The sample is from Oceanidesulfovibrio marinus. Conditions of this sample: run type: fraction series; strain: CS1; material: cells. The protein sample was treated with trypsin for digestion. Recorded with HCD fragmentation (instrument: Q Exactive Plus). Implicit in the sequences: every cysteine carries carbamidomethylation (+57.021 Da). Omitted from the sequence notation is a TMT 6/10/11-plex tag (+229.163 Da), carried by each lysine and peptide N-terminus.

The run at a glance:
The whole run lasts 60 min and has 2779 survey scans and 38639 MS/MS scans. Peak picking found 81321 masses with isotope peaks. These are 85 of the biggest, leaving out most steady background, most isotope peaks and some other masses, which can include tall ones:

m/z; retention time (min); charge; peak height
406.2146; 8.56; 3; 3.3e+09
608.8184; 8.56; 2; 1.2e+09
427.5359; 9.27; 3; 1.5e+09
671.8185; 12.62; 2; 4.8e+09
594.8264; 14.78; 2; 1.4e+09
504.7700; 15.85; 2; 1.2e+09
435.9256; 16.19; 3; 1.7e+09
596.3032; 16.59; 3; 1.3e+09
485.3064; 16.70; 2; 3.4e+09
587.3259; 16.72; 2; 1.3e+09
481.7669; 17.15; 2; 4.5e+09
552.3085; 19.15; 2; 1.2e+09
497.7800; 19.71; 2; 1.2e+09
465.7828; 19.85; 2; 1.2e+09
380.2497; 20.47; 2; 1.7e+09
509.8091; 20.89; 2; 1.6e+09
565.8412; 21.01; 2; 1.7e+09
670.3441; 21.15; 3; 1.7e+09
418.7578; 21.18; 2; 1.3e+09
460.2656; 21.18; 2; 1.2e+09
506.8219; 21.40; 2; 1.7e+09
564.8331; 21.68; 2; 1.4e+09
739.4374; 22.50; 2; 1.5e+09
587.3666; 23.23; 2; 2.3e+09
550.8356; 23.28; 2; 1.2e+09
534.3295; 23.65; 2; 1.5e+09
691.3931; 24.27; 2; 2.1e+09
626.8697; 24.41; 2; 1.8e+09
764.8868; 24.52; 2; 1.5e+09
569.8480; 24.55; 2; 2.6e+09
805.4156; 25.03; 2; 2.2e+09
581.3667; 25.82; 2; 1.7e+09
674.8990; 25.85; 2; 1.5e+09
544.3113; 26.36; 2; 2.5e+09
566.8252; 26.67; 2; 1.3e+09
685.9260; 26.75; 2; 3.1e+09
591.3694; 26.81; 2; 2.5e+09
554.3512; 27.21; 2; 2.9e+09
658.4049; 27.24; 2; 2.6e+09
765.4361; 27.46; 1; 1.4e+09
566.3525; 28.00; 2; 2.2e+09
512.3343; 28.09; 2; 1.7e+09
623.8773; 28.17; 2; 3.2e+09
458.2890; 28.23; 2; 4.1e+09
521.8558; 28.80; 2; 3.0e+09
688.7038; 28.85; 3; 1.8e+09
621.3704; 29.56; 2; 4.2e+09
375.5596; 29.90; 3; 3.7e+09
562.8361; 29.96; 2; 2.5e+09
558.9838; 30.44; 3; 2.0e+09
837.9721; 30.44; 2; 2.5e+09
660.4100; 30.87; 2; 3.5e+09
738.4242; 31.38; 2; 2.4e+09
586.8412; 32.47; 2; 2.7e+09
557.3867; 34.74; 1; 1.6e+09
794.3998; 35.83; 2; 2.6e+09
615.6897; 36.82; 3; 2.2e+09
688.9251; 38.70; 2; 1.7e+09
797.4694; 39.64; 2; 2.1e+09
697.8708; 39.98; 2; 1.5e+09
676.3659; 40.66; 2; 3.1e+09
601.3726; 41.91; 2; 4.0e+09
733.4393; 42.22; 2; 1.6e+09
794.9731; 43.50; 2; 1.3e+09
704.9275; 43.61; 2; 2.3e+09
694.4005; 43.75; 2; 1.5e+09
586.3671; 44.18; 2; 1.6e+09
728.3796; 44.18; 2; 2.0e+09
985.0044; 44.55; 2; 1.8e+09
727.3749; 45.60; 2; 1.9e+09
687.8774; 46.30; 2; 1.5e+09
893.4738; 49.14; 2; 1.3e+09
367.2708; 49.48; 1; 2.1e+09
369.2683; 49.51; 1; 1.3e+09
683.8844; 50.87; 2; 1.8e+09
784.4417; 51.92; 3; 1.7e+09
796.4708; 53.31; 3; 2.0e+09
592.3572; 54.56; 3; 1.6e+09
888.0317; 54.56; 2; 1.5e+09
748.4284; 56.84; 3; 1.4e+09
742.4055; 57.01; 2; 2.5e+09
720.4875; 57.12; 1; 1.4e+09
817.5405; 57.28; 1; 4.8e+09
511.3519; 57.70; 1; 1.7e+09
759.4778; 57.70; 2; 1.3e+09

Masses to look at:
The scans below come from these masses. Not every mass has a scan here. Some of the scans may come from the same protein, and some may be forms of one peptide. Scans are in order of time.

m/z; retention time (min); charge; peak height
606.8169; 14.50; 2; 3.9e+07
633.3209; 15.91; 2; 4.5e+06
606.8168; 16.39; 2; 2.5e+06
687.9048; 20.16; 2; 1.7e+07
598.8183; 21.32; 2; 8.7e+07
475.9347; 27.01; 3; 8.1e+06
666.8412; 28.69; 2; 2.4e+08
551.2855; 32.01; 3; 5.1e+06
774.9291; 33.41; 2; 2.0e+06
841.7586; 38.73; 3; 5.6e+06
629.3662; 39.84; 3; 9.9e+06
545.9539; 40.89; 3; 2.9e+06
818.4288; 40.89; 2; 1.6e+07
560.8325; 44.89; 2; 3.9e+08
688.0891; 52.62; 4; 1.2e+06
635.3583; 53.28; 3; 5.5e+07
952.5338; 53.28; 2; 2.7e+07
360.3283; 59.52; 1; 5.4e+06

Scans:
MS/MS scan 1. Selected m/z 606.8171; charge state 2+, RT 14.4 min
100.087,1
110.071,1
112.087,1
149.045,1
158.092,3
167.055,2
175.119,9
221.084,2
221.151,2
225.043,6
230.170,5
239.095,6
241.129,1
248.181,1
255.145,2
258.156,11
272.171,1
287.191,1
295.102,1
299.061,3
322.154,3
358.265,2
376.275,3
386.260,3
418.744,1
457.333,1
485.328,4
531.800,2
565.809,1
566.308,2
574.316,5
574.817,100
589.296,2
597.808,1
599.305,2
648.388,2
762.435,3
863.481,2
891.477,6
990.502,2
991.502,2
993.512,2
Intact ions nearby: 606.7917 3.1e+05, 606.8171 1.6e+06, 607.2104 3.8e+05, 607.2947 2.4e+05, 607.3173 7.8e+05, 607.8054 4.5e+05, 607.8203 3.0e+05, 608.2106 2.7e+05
Matched peaks:
112.087 immonium R-NH3
158.092 y1-NH3+
175.119 y1+
230.170 whole tag
258.156 y2-CH4SO+
287.191 b1+
322.154 y2+
358.265 a2+
386.260 b2+
457.333 a3+
485.328 b3+
574.817 precursor-CH4SO++
597.808 precursor-H2O++
648.388 b4+
762.435 b5+
863.481 a6+
891.477 b6+
Best match: GVVYNEM(ox)R
Conf.: 0.99
Other candidates: none
From: Peptidase M16 (E8L03_09480, A0ABX6NEW2)

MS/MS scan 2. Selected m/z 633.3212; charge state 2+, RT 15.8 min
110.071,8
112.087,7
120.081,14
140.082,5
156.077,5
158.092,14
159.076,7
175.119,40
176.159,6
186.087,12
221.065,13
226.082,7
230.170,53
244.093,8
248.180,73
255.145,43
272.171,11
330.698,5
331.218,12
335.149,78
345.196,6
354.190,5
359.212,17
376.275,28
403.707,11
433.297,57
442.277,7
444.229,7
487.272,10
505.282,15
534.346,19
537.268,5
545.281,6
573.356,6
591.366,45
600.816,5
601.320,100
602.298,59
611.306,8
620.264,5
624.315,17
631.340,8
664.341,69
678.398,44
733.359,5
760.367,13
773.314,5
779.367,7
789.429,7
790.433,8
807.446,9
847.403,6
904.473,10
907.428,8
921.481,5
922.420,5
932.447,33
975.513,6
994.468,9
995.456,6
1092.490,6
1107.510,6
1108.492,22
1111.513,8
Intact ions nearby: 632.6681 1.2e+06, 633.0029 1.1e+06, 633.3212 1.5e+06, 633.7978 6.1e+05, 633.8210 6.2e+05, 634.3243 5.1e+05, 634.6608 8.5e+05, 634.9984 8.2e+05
Matched peaks:
112.087 immonium R-NH3
120.081 immonium F
158.092 y1-NH3+
175.119 y1+
230.170 whole tag
255.145 y2-NH3+
272.171 y2+
331.218 a1+
359.212 b1+
487.272 b2+
545.281 y5-H2O+
602.298 b3+
624.315 precursor-H2O++
664.341 y6+
760.367 b5+
779.367 y7+
847.403 b6+
907.428 y8+
994.468 b7+
Best match: EQN(deam)TGSFPR
Conf.: 0.99
Other candidates: none
From: Peptidase M16 (E8L03_09480, A0ABX6NEW2)

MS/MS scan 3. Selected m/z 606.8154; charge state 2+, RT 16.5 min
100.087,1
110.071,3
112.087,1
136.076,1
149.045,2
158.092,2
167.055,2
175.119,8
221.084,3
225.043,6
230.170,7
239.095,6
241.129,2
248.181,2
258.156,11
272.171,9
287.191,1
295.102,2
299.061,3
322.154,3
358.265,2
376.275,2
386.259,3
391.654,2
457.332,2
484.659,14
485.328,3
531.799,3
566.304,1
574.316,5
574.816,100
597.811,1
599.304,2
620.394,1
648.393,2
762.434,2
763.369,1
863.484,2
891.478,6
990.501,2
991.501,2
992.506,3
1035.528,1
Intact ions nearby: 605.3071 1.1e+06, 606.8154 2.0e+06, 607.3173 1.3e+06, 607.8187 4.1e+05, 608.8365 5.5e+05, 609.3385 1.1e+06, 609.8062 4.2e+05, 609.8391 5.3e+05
The same precursor as scan 1, but 2 min later. Recurring here: that scan's b1+, b2+, b3+, b4+, b5+, b6+, y1+ and y2+.
Matched peaks:
112.087 immonium R-NH3
136.076 immonium Y
158.092 y1-NH3+
175.119 y1+
230.170 whole tag
258.156 y2-CH4SO+
287.191 b1+
322.154 y2+
358.265 a2+
386.259 b2+
457.332 a3+
485.328 b3+
574.816 precursor-CH4SO++
597.811 precursor-H2O++
620.394 a4+
648.393 b4+
762.434 b5+
763.369 y6-CH4SO+
863.484 a6+
891.478 b6+
Best match: GVVYNEM(ox)R
Conf.: 0.99
Other candidates: none
From: Peptidase M16 (E8L03_09480, A0ABX6NEW2)

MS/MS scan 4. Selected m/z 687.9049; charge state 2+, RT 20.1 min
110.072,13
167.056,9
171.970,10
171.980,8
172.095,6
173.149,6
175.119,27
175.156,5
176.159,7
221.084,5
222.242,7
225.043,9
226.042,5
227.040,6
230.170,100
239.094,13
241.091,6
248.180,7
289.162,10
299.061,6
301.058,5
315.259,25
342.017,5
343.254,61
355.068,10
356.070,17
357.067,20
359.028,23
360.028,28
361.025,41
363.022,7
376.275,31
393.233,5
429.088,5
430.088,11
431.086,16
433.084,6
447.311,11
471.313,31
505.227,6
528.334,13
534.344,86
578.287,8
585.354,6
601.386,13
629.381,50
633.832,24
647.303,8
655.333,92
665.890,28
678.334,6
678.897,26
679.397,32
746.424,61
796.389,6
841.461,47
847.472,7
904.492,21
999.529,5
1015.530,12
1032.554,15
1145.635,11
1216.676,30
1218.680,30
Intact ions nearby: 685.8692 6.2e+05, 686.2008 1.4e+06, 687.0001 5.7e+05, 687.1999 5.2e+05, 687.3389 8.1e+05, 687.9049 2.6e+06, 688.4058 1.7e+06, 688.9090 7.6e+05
Matched peaks:
230.170 whole tag
315.259 a1+
343.254 b1+
376.275 y1+
447.311 y2+
471.313 b2+
528.334 b3+
534.344 y3+
601.386 a4+
629.381 b4+
678.897 precursor-H2O++
679.397 precursor-H2O++ 13C
746.424 y5+
841.461 b6+
847.472 y6+
904.492 y7+
999.529 b8+
1015.530 y8-NH3+
1032.554 y8+
Best match: LQGTPDSAK
Conf.: 0.99
Other candidates: none
From: Peptidase M16 (E8L03_09480, A0ABX6NEW2)

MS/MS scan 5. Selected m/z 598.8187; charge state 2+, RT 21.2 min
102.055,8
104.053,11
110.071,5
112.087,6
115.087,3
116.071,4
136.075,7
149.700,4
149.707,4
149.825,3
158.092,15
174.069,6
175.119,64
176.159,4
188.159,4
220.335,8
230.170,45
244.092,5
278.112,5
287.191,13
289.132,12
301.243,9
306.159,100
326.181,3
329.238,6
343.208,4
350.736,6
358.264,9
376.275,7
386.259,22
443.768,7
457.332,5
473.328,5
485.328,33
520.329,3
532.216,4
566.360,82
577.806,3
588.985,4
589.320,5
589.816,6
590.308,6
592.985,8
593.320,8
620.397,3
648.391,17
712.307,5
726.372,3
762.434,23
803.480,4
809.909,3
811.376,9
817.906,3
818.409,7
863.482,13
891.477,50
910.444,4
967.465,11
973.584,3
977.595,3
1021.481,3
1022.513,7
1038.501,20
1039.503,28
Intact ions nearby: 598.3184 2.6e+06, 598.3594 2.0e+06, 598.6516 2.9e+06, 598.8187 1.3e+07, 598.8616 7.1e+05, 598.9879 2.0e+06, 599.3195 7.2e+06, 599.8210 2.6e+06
Relative to scan 3, the neutral mass is about 15.99 Da lighter. Shared peaks include scan 3's b1+, b2+, b3+, b4+, b5+, b6+ and y1+. Moved by the same mass: that scan's y2+ to 306.159.
Matched peaks:
102.055 immonium E
104.053 immonium M
112.087 immonium R-NH3
136.075 immonium Y
158.092 y1-NH3+
175.119 y1+
230.170 whole tag
244.092 internal NE
278.112 internal YN
287.191 b1+
289.132 y2-NH3+
306.159 y2+
358.264 a2+
386.259 b2+
457.332 a3+
485.328 b3+
532.216 y4-NH3+
589.816 precursor-H2O++
590.308 precursor-NH3++
620.397 a4+
648.391 b4+
712.307 y5+
762.434 b5+
811.376 y6+
863.482 a6+
891.477 b6+
910.444 y7+
1022.513 b7+
Best match: GVVYNEMR
Conf.: 0.99
Other candidates: none
From: Peptidase M16 (E8L03_09480, A0ABX6NEW2)

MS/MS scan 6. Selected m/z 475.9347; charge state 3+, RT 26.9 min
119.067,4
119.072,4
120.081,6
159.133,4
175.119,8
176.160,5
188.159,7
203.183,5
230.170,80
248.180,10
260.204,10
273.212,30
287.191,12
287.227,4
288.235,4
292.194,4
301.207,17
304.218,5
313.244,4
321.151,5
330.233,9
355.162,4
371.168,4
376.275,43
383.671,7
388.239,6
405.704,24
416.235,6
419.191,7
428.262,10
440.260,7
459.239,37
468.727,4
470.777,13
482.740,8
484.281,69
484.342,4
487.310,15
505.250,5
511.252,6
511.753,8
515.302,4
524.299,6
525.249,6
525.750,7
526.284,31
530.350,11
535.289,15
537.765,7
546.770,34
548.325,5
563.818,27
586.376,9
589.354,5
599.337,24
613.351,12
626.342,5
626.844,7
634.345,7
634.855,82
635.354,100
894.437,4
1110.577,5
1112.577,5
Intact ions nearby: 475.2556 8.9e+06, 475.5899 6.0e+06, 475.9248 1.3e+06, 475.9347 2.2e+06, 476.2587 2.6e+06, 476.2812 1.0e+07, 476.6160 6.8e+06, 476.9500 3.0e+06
Matched peaks: none made
Best match: no confident match

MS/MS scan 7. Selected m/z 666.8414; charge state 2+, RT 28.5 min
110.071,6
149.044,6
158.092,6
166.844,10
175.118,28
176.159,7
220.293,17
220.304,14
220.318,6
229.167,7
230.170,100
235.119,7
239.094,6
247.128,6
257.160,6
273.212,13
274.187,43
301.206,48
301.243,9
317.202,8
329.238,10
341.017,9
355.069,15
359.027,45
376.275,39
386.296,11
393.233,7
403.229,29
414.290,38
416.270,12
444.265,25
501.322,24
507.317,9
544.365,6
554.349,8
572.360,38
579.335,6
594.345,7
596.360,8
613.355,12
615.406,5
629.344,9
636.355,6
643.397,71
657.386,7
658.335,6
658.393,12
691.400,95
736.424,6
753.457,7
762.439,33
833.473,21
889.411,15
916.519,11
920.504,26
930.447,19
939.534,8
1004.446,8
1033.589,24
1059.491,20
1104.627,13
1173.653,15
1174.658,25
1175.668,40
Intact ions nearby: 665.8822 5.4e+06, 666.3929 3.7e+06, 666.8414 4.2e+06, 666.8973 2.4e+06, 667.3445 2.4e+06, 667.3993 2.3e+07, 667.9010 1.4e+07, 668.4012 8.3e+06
Matched peaks:
158.092 y1-NH3+
175.118 y1+
230.170 whole tag
257.160 y2-NH3+
274.187 y2+
301.243 a1+
329.238 b1+
403.229 y3+
416.270 a2+
444.265 b2+
629.344 b4+
889.411 y7+
930.447 b6+
1004.446 y8+
1059.491 b7+
Best match: VDNAWDEVR
Conf.: 0.99
Other candidates: none
From: Peptidase M16 (E8L03_09480, A0ABX6NEW2)

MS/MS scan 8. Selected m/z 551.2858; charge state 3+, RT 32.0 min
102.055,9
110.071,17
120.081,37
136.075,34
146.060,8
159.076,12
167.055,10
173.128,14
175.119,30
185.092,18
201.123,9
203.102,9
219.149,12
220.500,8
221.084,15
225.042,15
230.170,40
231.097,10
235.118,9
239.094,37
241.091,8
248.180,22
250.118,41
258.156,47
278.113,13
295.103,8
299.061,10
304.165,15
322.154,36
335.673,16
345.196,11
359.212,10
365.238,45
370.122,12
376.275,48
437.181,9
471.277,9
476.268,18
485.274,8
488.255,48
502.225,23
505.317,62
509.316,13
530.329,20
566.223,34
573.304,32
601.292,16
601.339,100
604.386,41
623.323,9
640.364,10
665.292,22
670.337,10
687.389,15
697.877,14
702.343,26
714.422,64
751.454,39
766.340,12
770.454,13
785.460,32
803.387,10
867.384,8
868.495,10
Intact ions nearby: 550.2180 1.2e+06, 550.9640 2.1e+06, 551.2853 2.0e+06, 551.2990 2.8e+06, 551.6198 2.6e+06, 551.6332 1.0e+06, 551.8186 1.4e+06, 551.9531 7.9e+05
Matched peaks:
102.055 immonium E
175.119 y1+
230.170 whole tag
258.156 y2-CH4SO+
322.154 y2+
359.212 b1+
437.181 y3+
488.255 b2+
502.225 y4-CH4SO+
566.223 y4+
601.292 y5-CH4SO+
601.339 b3+
665.292 y5+
702.343 y6-CH4SO+
714.422 b4+
766.340 y6+
785.460 b5+
803.387 y7-CH4SO+
867.384 y7+
868.495 b6-H2O+
Best match: EEILATTVEDM(ox)R
Conf.: 0.99
Other candidates: none
From: Peptidase M16 (E8L03_09480, A0ABX6NEW2)

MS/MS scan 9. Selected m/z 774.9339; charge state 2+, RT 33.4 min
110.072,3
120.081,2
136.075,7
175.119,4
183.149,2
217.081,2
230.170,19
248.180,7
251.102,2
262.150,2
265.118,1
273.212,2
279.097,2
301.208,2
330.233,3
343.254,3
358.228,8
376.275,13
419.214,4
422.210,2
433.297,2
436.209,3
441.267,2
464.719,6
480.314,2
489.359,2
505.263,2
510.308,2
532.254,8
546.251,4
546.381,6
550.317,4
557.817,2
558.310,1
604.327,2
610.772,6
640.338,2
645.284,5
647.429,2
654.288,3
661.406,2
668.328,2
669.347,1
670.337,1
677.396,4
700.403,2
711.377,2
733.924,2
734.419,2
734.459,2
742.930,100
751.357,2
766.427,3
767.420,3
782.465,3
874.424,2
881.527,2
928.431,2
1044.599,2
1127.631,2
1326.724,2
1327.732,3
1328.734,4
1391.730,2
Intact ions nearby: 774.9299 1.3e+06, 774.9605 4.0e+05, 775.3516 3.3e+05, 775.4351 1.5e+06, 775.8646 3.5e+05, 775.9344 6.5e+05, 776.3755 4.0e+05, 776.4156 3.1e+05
Matched peaks:
120.081 immonium F
136.075 immonium Y
230.170 whole tag
330.233 a1+
358.228 b1+
376.275 y1+
441.267 y6++
489.359 y2+
505.263 b2+
546.381 y3+
604.327 b3-CH4SO+
647.429 y4+
668.328 b3+
734.459 y5+
742.930 precursor-CH4SO++
881.527 y6+
1044.599 y7+
1127.631 y8-CH4SO+
Best match: QM(ox)YFSTGLK
Conf.: 0.90
Other candidates: none
From: Peptidase M16 (E8L03_09480, A0ABX6NEW2)

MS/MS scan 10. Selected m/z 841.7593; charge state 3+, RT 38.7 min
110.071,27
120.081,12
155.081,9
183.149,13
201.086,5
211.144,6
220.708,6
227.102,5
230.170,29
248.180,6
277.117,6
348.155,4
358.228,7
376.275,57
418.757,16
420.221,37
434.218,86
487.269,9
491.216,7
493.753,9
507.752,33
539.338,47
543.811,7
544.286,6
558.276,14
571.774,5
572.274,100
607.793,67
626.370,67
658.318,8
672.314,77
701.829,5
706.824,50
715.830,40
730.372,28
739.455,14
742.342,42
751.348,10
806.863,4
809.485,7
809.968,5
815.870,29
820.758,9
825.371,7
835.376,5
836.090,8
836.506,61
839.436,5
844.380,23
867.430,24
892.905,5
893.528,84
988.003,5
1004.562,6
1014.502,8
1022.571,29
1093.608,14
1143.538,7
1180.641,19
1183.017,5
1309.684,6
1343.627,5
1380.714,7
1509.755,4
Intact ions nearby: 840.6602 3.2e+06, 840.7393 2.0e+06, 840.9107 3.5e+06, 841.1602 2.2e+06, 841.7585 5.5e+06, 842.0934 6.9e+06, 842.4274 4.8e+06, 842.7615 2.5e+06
Matched peaks:
110.071 immonium H
120.081 immonium F
155.081 internal GP
183.149 internal PL-CO
201.086 internal EA
211.144 internal PL
230.170 whole tag
277.117 internal FE
348.155 internal FEA
358.228 b1+
376.275 y1+
418.757 y5++
434.218 b5++
487.269 b2+
507.752 b6++
539.338 y2+
572.274 b7++
607.793 b8++
626.370 y3+
672.314 b9++
706.824 b10-H2O++
715.830 b10++
730.372 b4+
739.455 y4+
742.342 b11-H2O++
751.348 b11++
806.863 b12-H2O++
815.870 b12++
835.376 b13-H2O++
836.506 y5+
839.436 a5+
844.380 b13++
867.430 b5+
892.905 b14++
893.528 y6+
1004.562 y7-H2O+
1014.502 b6+
1022.571 y7+
1093.608 y8+
1143.538 b7+
1180.641 y9+
1309.684 y10+
1343.627 b9+
1380.714 y11+
1509.755 y12+
Best match: QEGWHFEAESAEGPLSYK
Conf.: 0.99
Other candidates: none
From: Peptidase M16 (E8L03_09480, A0ABX6NEW2)

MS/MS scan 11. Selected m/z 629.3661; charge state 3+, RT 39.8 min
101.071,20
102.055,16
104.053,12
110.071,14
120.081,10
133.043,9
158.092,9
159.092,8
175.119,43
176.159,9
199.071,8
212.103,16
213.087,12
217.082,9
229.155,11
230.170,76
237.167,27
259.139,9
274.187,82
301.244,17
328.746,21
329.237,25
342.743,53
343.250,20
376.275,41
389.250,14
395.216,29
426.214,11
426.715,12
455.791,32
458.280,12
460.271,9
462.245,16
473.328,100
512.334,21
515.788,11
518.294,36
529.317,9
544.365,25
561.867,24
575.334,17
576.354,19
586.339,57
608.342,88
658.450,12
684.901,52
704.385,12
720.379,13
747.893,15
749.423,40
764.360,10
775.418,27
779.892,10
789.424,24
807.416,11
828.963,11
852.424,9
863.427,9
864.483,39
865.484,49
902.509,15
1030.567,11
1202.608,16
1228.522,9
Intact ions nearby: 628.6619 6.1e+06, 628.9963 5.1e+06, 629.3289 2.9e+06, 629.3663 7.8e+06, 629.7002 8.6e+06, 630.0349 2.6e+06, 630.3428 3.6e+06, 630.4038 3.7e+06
Matched peaks:
102.055 immonium E
104.053 immonium M
158.092 y1-NH3+
175.119 y1+
230.170 whole tag
259.139 y2-NH3+
342.743 b2++
389.250 y3+
455.791 b4++
512.334 b5++
518.294 y4+
561.867 b6++
684.901 b8++
749.423 b9++
764.360 y6+
863.427 y7+
1202.608 y10+
Best match: PKPEIVMDELTR
Conf.: 0.99
Other candidates: none
From: phosphoglycolate phosphatase (DQK91_00895, A0A6P1ZPN8)

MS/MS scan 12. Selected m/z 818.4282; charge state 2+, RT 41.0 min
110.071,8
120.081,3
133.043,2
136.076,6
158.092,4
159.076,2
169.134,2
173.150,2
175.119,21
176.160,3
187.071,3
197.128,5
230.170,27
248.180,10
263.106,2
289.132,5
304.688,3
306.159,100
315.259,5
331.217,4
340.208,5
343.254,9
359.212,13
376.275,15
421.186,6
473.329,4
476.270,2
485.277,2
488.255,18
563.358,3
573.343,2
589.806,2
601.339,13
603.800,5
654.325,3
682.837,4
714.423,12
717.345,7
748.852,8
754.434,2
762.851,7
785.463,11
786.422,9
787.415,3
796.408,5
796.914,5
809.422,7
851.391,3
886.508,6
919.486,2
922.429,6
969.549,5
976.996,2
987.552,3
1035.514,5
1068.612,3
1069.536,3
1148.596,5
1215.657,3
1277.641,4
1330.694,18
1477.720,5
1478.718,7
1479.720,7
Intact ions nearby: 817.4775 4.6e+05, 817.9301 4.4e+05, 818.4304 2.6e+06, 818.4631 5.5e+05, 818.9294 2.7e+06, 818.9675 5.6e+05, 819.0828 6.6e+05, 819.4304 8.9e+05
Against scan 8, this peptide measures about 15.99 Da lighter. Shared peaks include that scan's b1+, b2+, b3+, b4+, b5+ and y1+. Shifted by that mass: that scan's y2+ to 306.159, y3+ to 421.186, y7+ to 851.391.
Matched peaks:
158.092 y1-NH3+
175.119 y1+
230.170 whole tag
289.132 y2-NH3+
306.159 y2+
331.217 a1+
359.212 b1+
421.186 y3+
488.255 b2+
573.343 a3+
601.339 b3+
714.423 b4+
785.463 b5+
809.422 precursor-H2O++
851.391 y7+
886.508 b6+
922.429 y8+
969.549 b7-H2O+
987.552 b7+
1035.514 y9+
1068.612 b8-H2O+
1148.596 y10+
1215.657 b9+
1277.641 y11+
1330.694 b10+
Best match: EEILATTVEDMR
Conf.: 0.99
Other candidates: none
From: Peptidase M16 (E8L03_09480, A0ABX6NEW2)

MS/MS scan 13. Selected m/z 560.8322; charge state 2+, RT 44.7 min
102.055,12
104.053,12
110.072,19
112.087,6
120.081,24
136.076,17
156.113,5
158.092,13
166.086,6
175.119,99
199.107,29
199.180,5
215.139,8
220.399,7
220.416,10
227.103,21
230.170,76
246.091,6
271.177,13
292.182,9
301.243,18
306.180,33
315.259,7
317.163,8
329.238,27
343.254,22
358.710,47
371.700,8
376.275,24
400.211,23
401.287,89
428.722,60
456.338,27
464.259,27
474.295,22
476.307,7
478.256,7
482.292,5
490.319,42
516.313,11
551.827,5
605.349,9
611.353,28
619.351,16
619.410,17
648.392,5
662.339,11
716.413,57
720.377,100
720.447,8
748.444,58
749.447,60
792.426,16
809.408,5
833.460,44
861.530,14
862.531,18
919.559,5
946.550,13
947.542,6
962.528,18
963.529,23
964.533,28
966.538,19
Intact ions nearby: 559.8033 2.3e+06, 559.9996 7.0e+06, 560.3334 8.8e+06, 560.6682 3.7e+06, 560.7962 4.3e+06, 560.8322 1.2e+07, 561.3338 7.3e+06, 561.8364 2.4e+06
Matched peaks:
102.055 immonium E
112.087 immonium R-NH3
120.081 immonium F
158.092 y1-NH3+
175.119 y1+
230.170 whole tag
271.177 y2-NH3+
301.243 a1+
329.238 b1+
401.287 y3+
476.307 b2+
516.313 y4+
551.827 precursor-H2O++
605.349 b3+
720.377 b4+
792.426 y6+
833.460 b5+
946.550 b6+
Best match: VFEDLIR
Conf.: 0.99
Other candidates: none
From: Peptidase M16 (E8L03_09480, A0ABX6NEW2)

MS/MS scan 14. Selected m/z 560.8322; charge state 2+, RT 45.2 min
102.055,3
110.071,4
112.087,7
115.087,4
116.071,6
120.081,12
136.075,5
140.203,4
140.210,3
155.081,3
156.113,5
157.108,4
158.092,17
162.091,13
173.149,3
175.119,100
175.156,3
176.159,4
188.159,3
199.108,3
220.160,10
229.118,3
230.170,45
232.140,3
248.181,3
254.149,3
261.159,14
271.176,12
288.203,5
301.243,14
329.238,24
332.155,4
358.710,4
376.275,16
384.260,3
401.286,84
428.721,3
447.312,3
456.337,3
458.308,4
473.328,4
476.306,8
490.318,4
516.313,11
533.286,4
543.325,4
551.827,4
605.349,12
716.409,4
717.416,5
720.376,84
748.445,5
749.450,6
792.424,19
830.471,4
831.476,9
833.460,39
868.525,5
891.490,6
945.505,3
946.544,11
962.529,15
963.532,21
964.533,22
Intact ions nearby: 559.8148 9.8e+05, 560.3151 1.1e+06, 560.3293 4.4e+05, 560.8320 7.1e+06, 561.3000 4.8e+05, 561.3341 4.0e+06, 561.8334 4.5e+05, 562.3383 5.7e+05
The same precursor as scan 13. The peaks in common include scan 13's b3+, b4+, b5+, b6+, y1+, y3+, y4+ and y6+.
Matched peaks:
102.055 immonium E
112.087 immonium R-NH3
120.081 immonium F
157.108 y1-H2O+
158.092 y1-NH3+
175.119 y1+
229.118 internal DL
230.170 whole tag
271.176 y2-NH3+
288.203 y2+
301.243 a1+
329.238 b1+
384.260 y3-NH3+
401.286 y3+
476.306 b2+
516.313 y4+
551.827 precursor-H2O++
605.349 b3+
720.376 b4+
792.424 y6+
833.460 b5+
946.544 b6+
Best match: VFEDLIR
Conf.: 0.99
Other candidates: none
From: Peptidase M16 (E8L03_09480, A0ABX6NEW2)

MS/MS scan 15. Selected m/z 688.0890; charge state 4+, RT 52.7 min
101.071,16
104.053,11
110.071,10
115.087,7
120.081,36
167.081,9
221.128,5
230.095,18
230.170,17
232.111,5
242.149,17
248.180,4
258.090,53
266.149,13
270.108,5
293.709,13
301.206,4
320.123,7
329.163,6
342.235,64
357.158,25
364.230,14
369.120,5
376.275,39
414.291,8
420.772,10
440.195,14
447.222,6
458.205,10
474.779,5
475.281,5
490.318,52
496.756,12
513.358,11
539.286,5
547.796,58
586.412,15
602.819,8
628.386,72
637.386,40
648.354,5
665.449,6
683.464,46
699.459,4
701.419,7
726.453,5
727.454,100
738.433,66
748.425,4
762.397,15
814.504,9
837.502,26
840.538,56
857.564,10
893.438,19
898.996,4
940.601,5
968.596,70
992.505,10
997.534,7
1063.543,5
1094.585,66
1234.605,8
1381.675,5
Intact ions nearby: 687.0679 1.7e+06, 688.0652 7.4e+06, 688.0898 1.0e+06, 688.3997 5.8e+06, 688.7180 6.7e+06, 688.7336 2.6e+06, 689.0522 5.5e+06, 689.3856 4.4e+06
Matched peaks: none made
Best match: unknown
Several fragments fit a peptide of similar m/z: GFVDNMVAGGGFPPIK [z=3] - y1+ 376.275, y3+ 586.412, b4+ 648.354, y4+ 683.464, b5+ 762.397, b6+ 893.438, b7+ 992.505, b8+ 1063.543, b11+ 1234.605, b12+ 1381.675

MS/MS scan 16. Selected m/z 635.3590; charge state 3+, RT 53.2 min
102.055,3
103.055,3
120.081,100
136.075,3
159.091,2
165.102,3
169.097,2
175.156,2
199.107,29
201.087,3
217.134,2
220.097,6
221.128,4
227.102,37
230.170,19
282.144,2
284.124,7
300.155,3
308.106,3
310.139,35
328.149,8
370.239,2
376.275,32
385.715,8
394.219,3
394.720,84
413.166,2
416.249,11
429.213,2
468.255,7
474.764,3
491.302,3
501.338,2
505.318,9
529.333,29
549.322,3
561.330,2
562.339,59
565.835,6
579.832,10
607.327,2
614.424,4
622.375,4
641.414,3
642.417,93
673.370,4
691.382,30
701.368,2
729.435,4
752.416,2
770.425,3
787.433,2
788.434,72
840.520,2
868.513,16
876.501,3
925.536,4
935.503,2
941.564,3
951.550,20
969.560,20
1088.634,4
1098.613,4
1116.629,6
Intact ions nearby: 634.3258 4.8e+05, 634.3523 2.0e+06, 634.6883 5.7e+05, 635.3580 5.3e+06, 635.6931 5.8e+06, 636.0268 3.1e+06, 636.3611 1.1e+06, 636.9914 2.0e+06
Matched peaks:
102.055 immonium E
120.081 immonium F
159.091 immonium W
199.107 internal PE-CO
227.102 internal PE
230.170 whole tag
284.124 internal PEG
310.139 internal PET-H2O
328.149 internal PET
376.275 y1+
385.715 y5-H2O++
394.720 y5++
413.166 internal PEGE
416.249 b1+
468.255 y6++
501.338 a2+
505.318 y2+
529.333 b2+
562.339 y3+
614.424 a3+
642.417 b3+
673.370 y4-H2O+
691.382 y4+
770.425 y5-H2O+
788.434 y5+
840.520 a5+
868.513 b5+
935.503 y6+
941.564 a6+
951.550 b6-H2O+
969.560 b6+
1088.634 a7+
1098.613 b7-H2O+
1116.629 b7+
Best match: WLLPETFPEGEK
Conf.: 0.99
Other candidates: none
From: Peptidase M16 (E8L03_09480, A0ABX6NEW2)

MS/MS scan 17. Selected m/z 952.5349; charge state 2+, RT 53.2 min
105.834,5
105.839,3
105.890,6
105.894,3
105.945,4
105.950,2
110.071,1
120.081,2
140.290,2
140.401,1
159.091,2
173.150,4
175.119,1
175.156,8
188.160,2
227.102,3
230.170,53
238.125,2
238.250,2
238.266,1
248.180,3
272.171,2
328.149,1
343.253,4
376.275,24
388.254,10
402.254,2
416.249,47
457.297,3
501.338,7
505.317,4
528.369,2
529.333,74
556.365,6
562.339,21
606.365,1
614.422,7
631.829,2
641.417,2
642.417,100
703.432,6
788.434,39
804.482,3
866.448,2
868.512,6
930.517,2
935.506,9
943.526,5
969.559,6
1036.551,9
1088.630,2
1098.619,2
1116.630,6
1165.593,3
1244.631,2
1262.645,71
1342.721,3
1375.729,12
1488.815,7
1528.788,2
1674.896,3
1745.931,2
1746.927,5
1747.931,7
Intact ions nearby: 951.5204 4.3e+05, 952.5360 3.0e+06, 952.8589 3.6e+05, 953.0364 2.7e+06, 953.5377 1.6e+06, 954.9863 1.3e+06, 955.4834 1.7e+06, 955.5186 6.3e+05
The same neutral mass as scan 16, in a different charge state and at about the same time. Recurring here: that scan's b5+, b6+, b7+, y1+, y2+, y3+, y5+ and y6+.
Matched peaks:
120.081 immonium F
159.091 immonium W
227.102 internal PE
230.170 whole tag
328.149 internal PET
376.275 y1+
388.254 a1+
416.249 b1+
501.338 a2+
505.317 y2+
529.333 b2+
562.339 y3+
614.422 a3+
631.829 y9++
642.417 b3+
788.434 y5+
868.512 b5+
935.506 y6+
943.526 precursor-H2O++
969.559 b6+
1036.551 y7+
1088.630 a7+
1098.619 b7-H2O+
1116.630 b7+
1165.593 y8+
1244.631 y9-H2O+
1262.645 y9+
1342.721 b9+
1375.729 y10+
1488.815 y11+
1528.788 b11+
Best match: WLLPETFPEGEK
Conf.: 0.99
Other candidates: none
From: Peptidase M16 (E8L03_09480, A0ABX6NEW2)

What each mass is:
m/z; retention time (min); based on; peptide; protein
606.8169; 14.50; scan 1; GVVYNEM(ox)R; Peptidase M16 (A0ABX6NEW2)
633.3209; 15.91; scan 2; EQN(deam)TGSFPR; Peptidase M16 (A0ABX6NEW2)
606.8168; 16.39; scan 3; GVVYNEM(ox)R; Peptidase M16 (A0ABX6NEW2)
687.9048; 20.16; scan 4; LQGTPDSAK; Peptidase M16 (A0ABX6NEW2)
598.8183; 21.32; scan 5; GVVYNEMR; Peptidase M16 (A0ABX6NEW2)
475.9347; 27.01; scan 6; no label; -
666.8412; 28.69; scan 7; VDNAWDEVR; Peptidase M16 (A0ABX6NEW2)
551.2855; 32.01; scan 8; EEILATTVEDM(ox)R; Peptidase M16 (A0ABX6NEW2)
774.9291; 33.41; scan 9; QM(ox)YFSTGLK; Peptidase M16 (A0ABX6NEW2)
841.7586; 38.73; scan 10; QEGWHFEAESAEGPLSYK; Peptidase M16 (A0ABX6NEW2)
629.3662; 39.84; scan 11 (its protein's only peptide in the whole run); PKPEIVMDELTR; phosphoglycolate phosphatase (A0A6P1ZPN8) (rests on one peptide)
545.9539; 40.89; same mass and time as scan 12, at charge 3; EEILATTVEDMR; Peptidase M16 (A0ABX6NEW2)
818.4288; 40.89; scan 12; EEILATTVEDMR; Peptidase M16 (A0ABX6NEW2)
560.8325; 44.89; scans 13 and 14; VFEDLIR; Peptidase M16 (A0ABX6NEW2)
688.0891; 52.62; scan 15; no label; -
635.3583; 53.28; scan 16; WLLPETFPEGEK; Peptidase M16 (A0ABX6NEW2)
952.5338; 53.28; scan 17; WLLPETFPEGEK; Peptidase M16 (A0ABX6NEW2)
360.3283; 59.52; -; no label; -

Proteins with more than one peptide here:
- Scans 1, 2, 3, 4, 5, 7, 8, 9, 10, 12, 13, 14, 16 and 17: 9 peptides of Peptidase M16 (E8L03_09480, A0ABX6NEW2). These scans cover residues 139-164, 285-296, 343-351, 395-403, 444-450, 507-515, 717-725 and 935-946 of its 985 residues.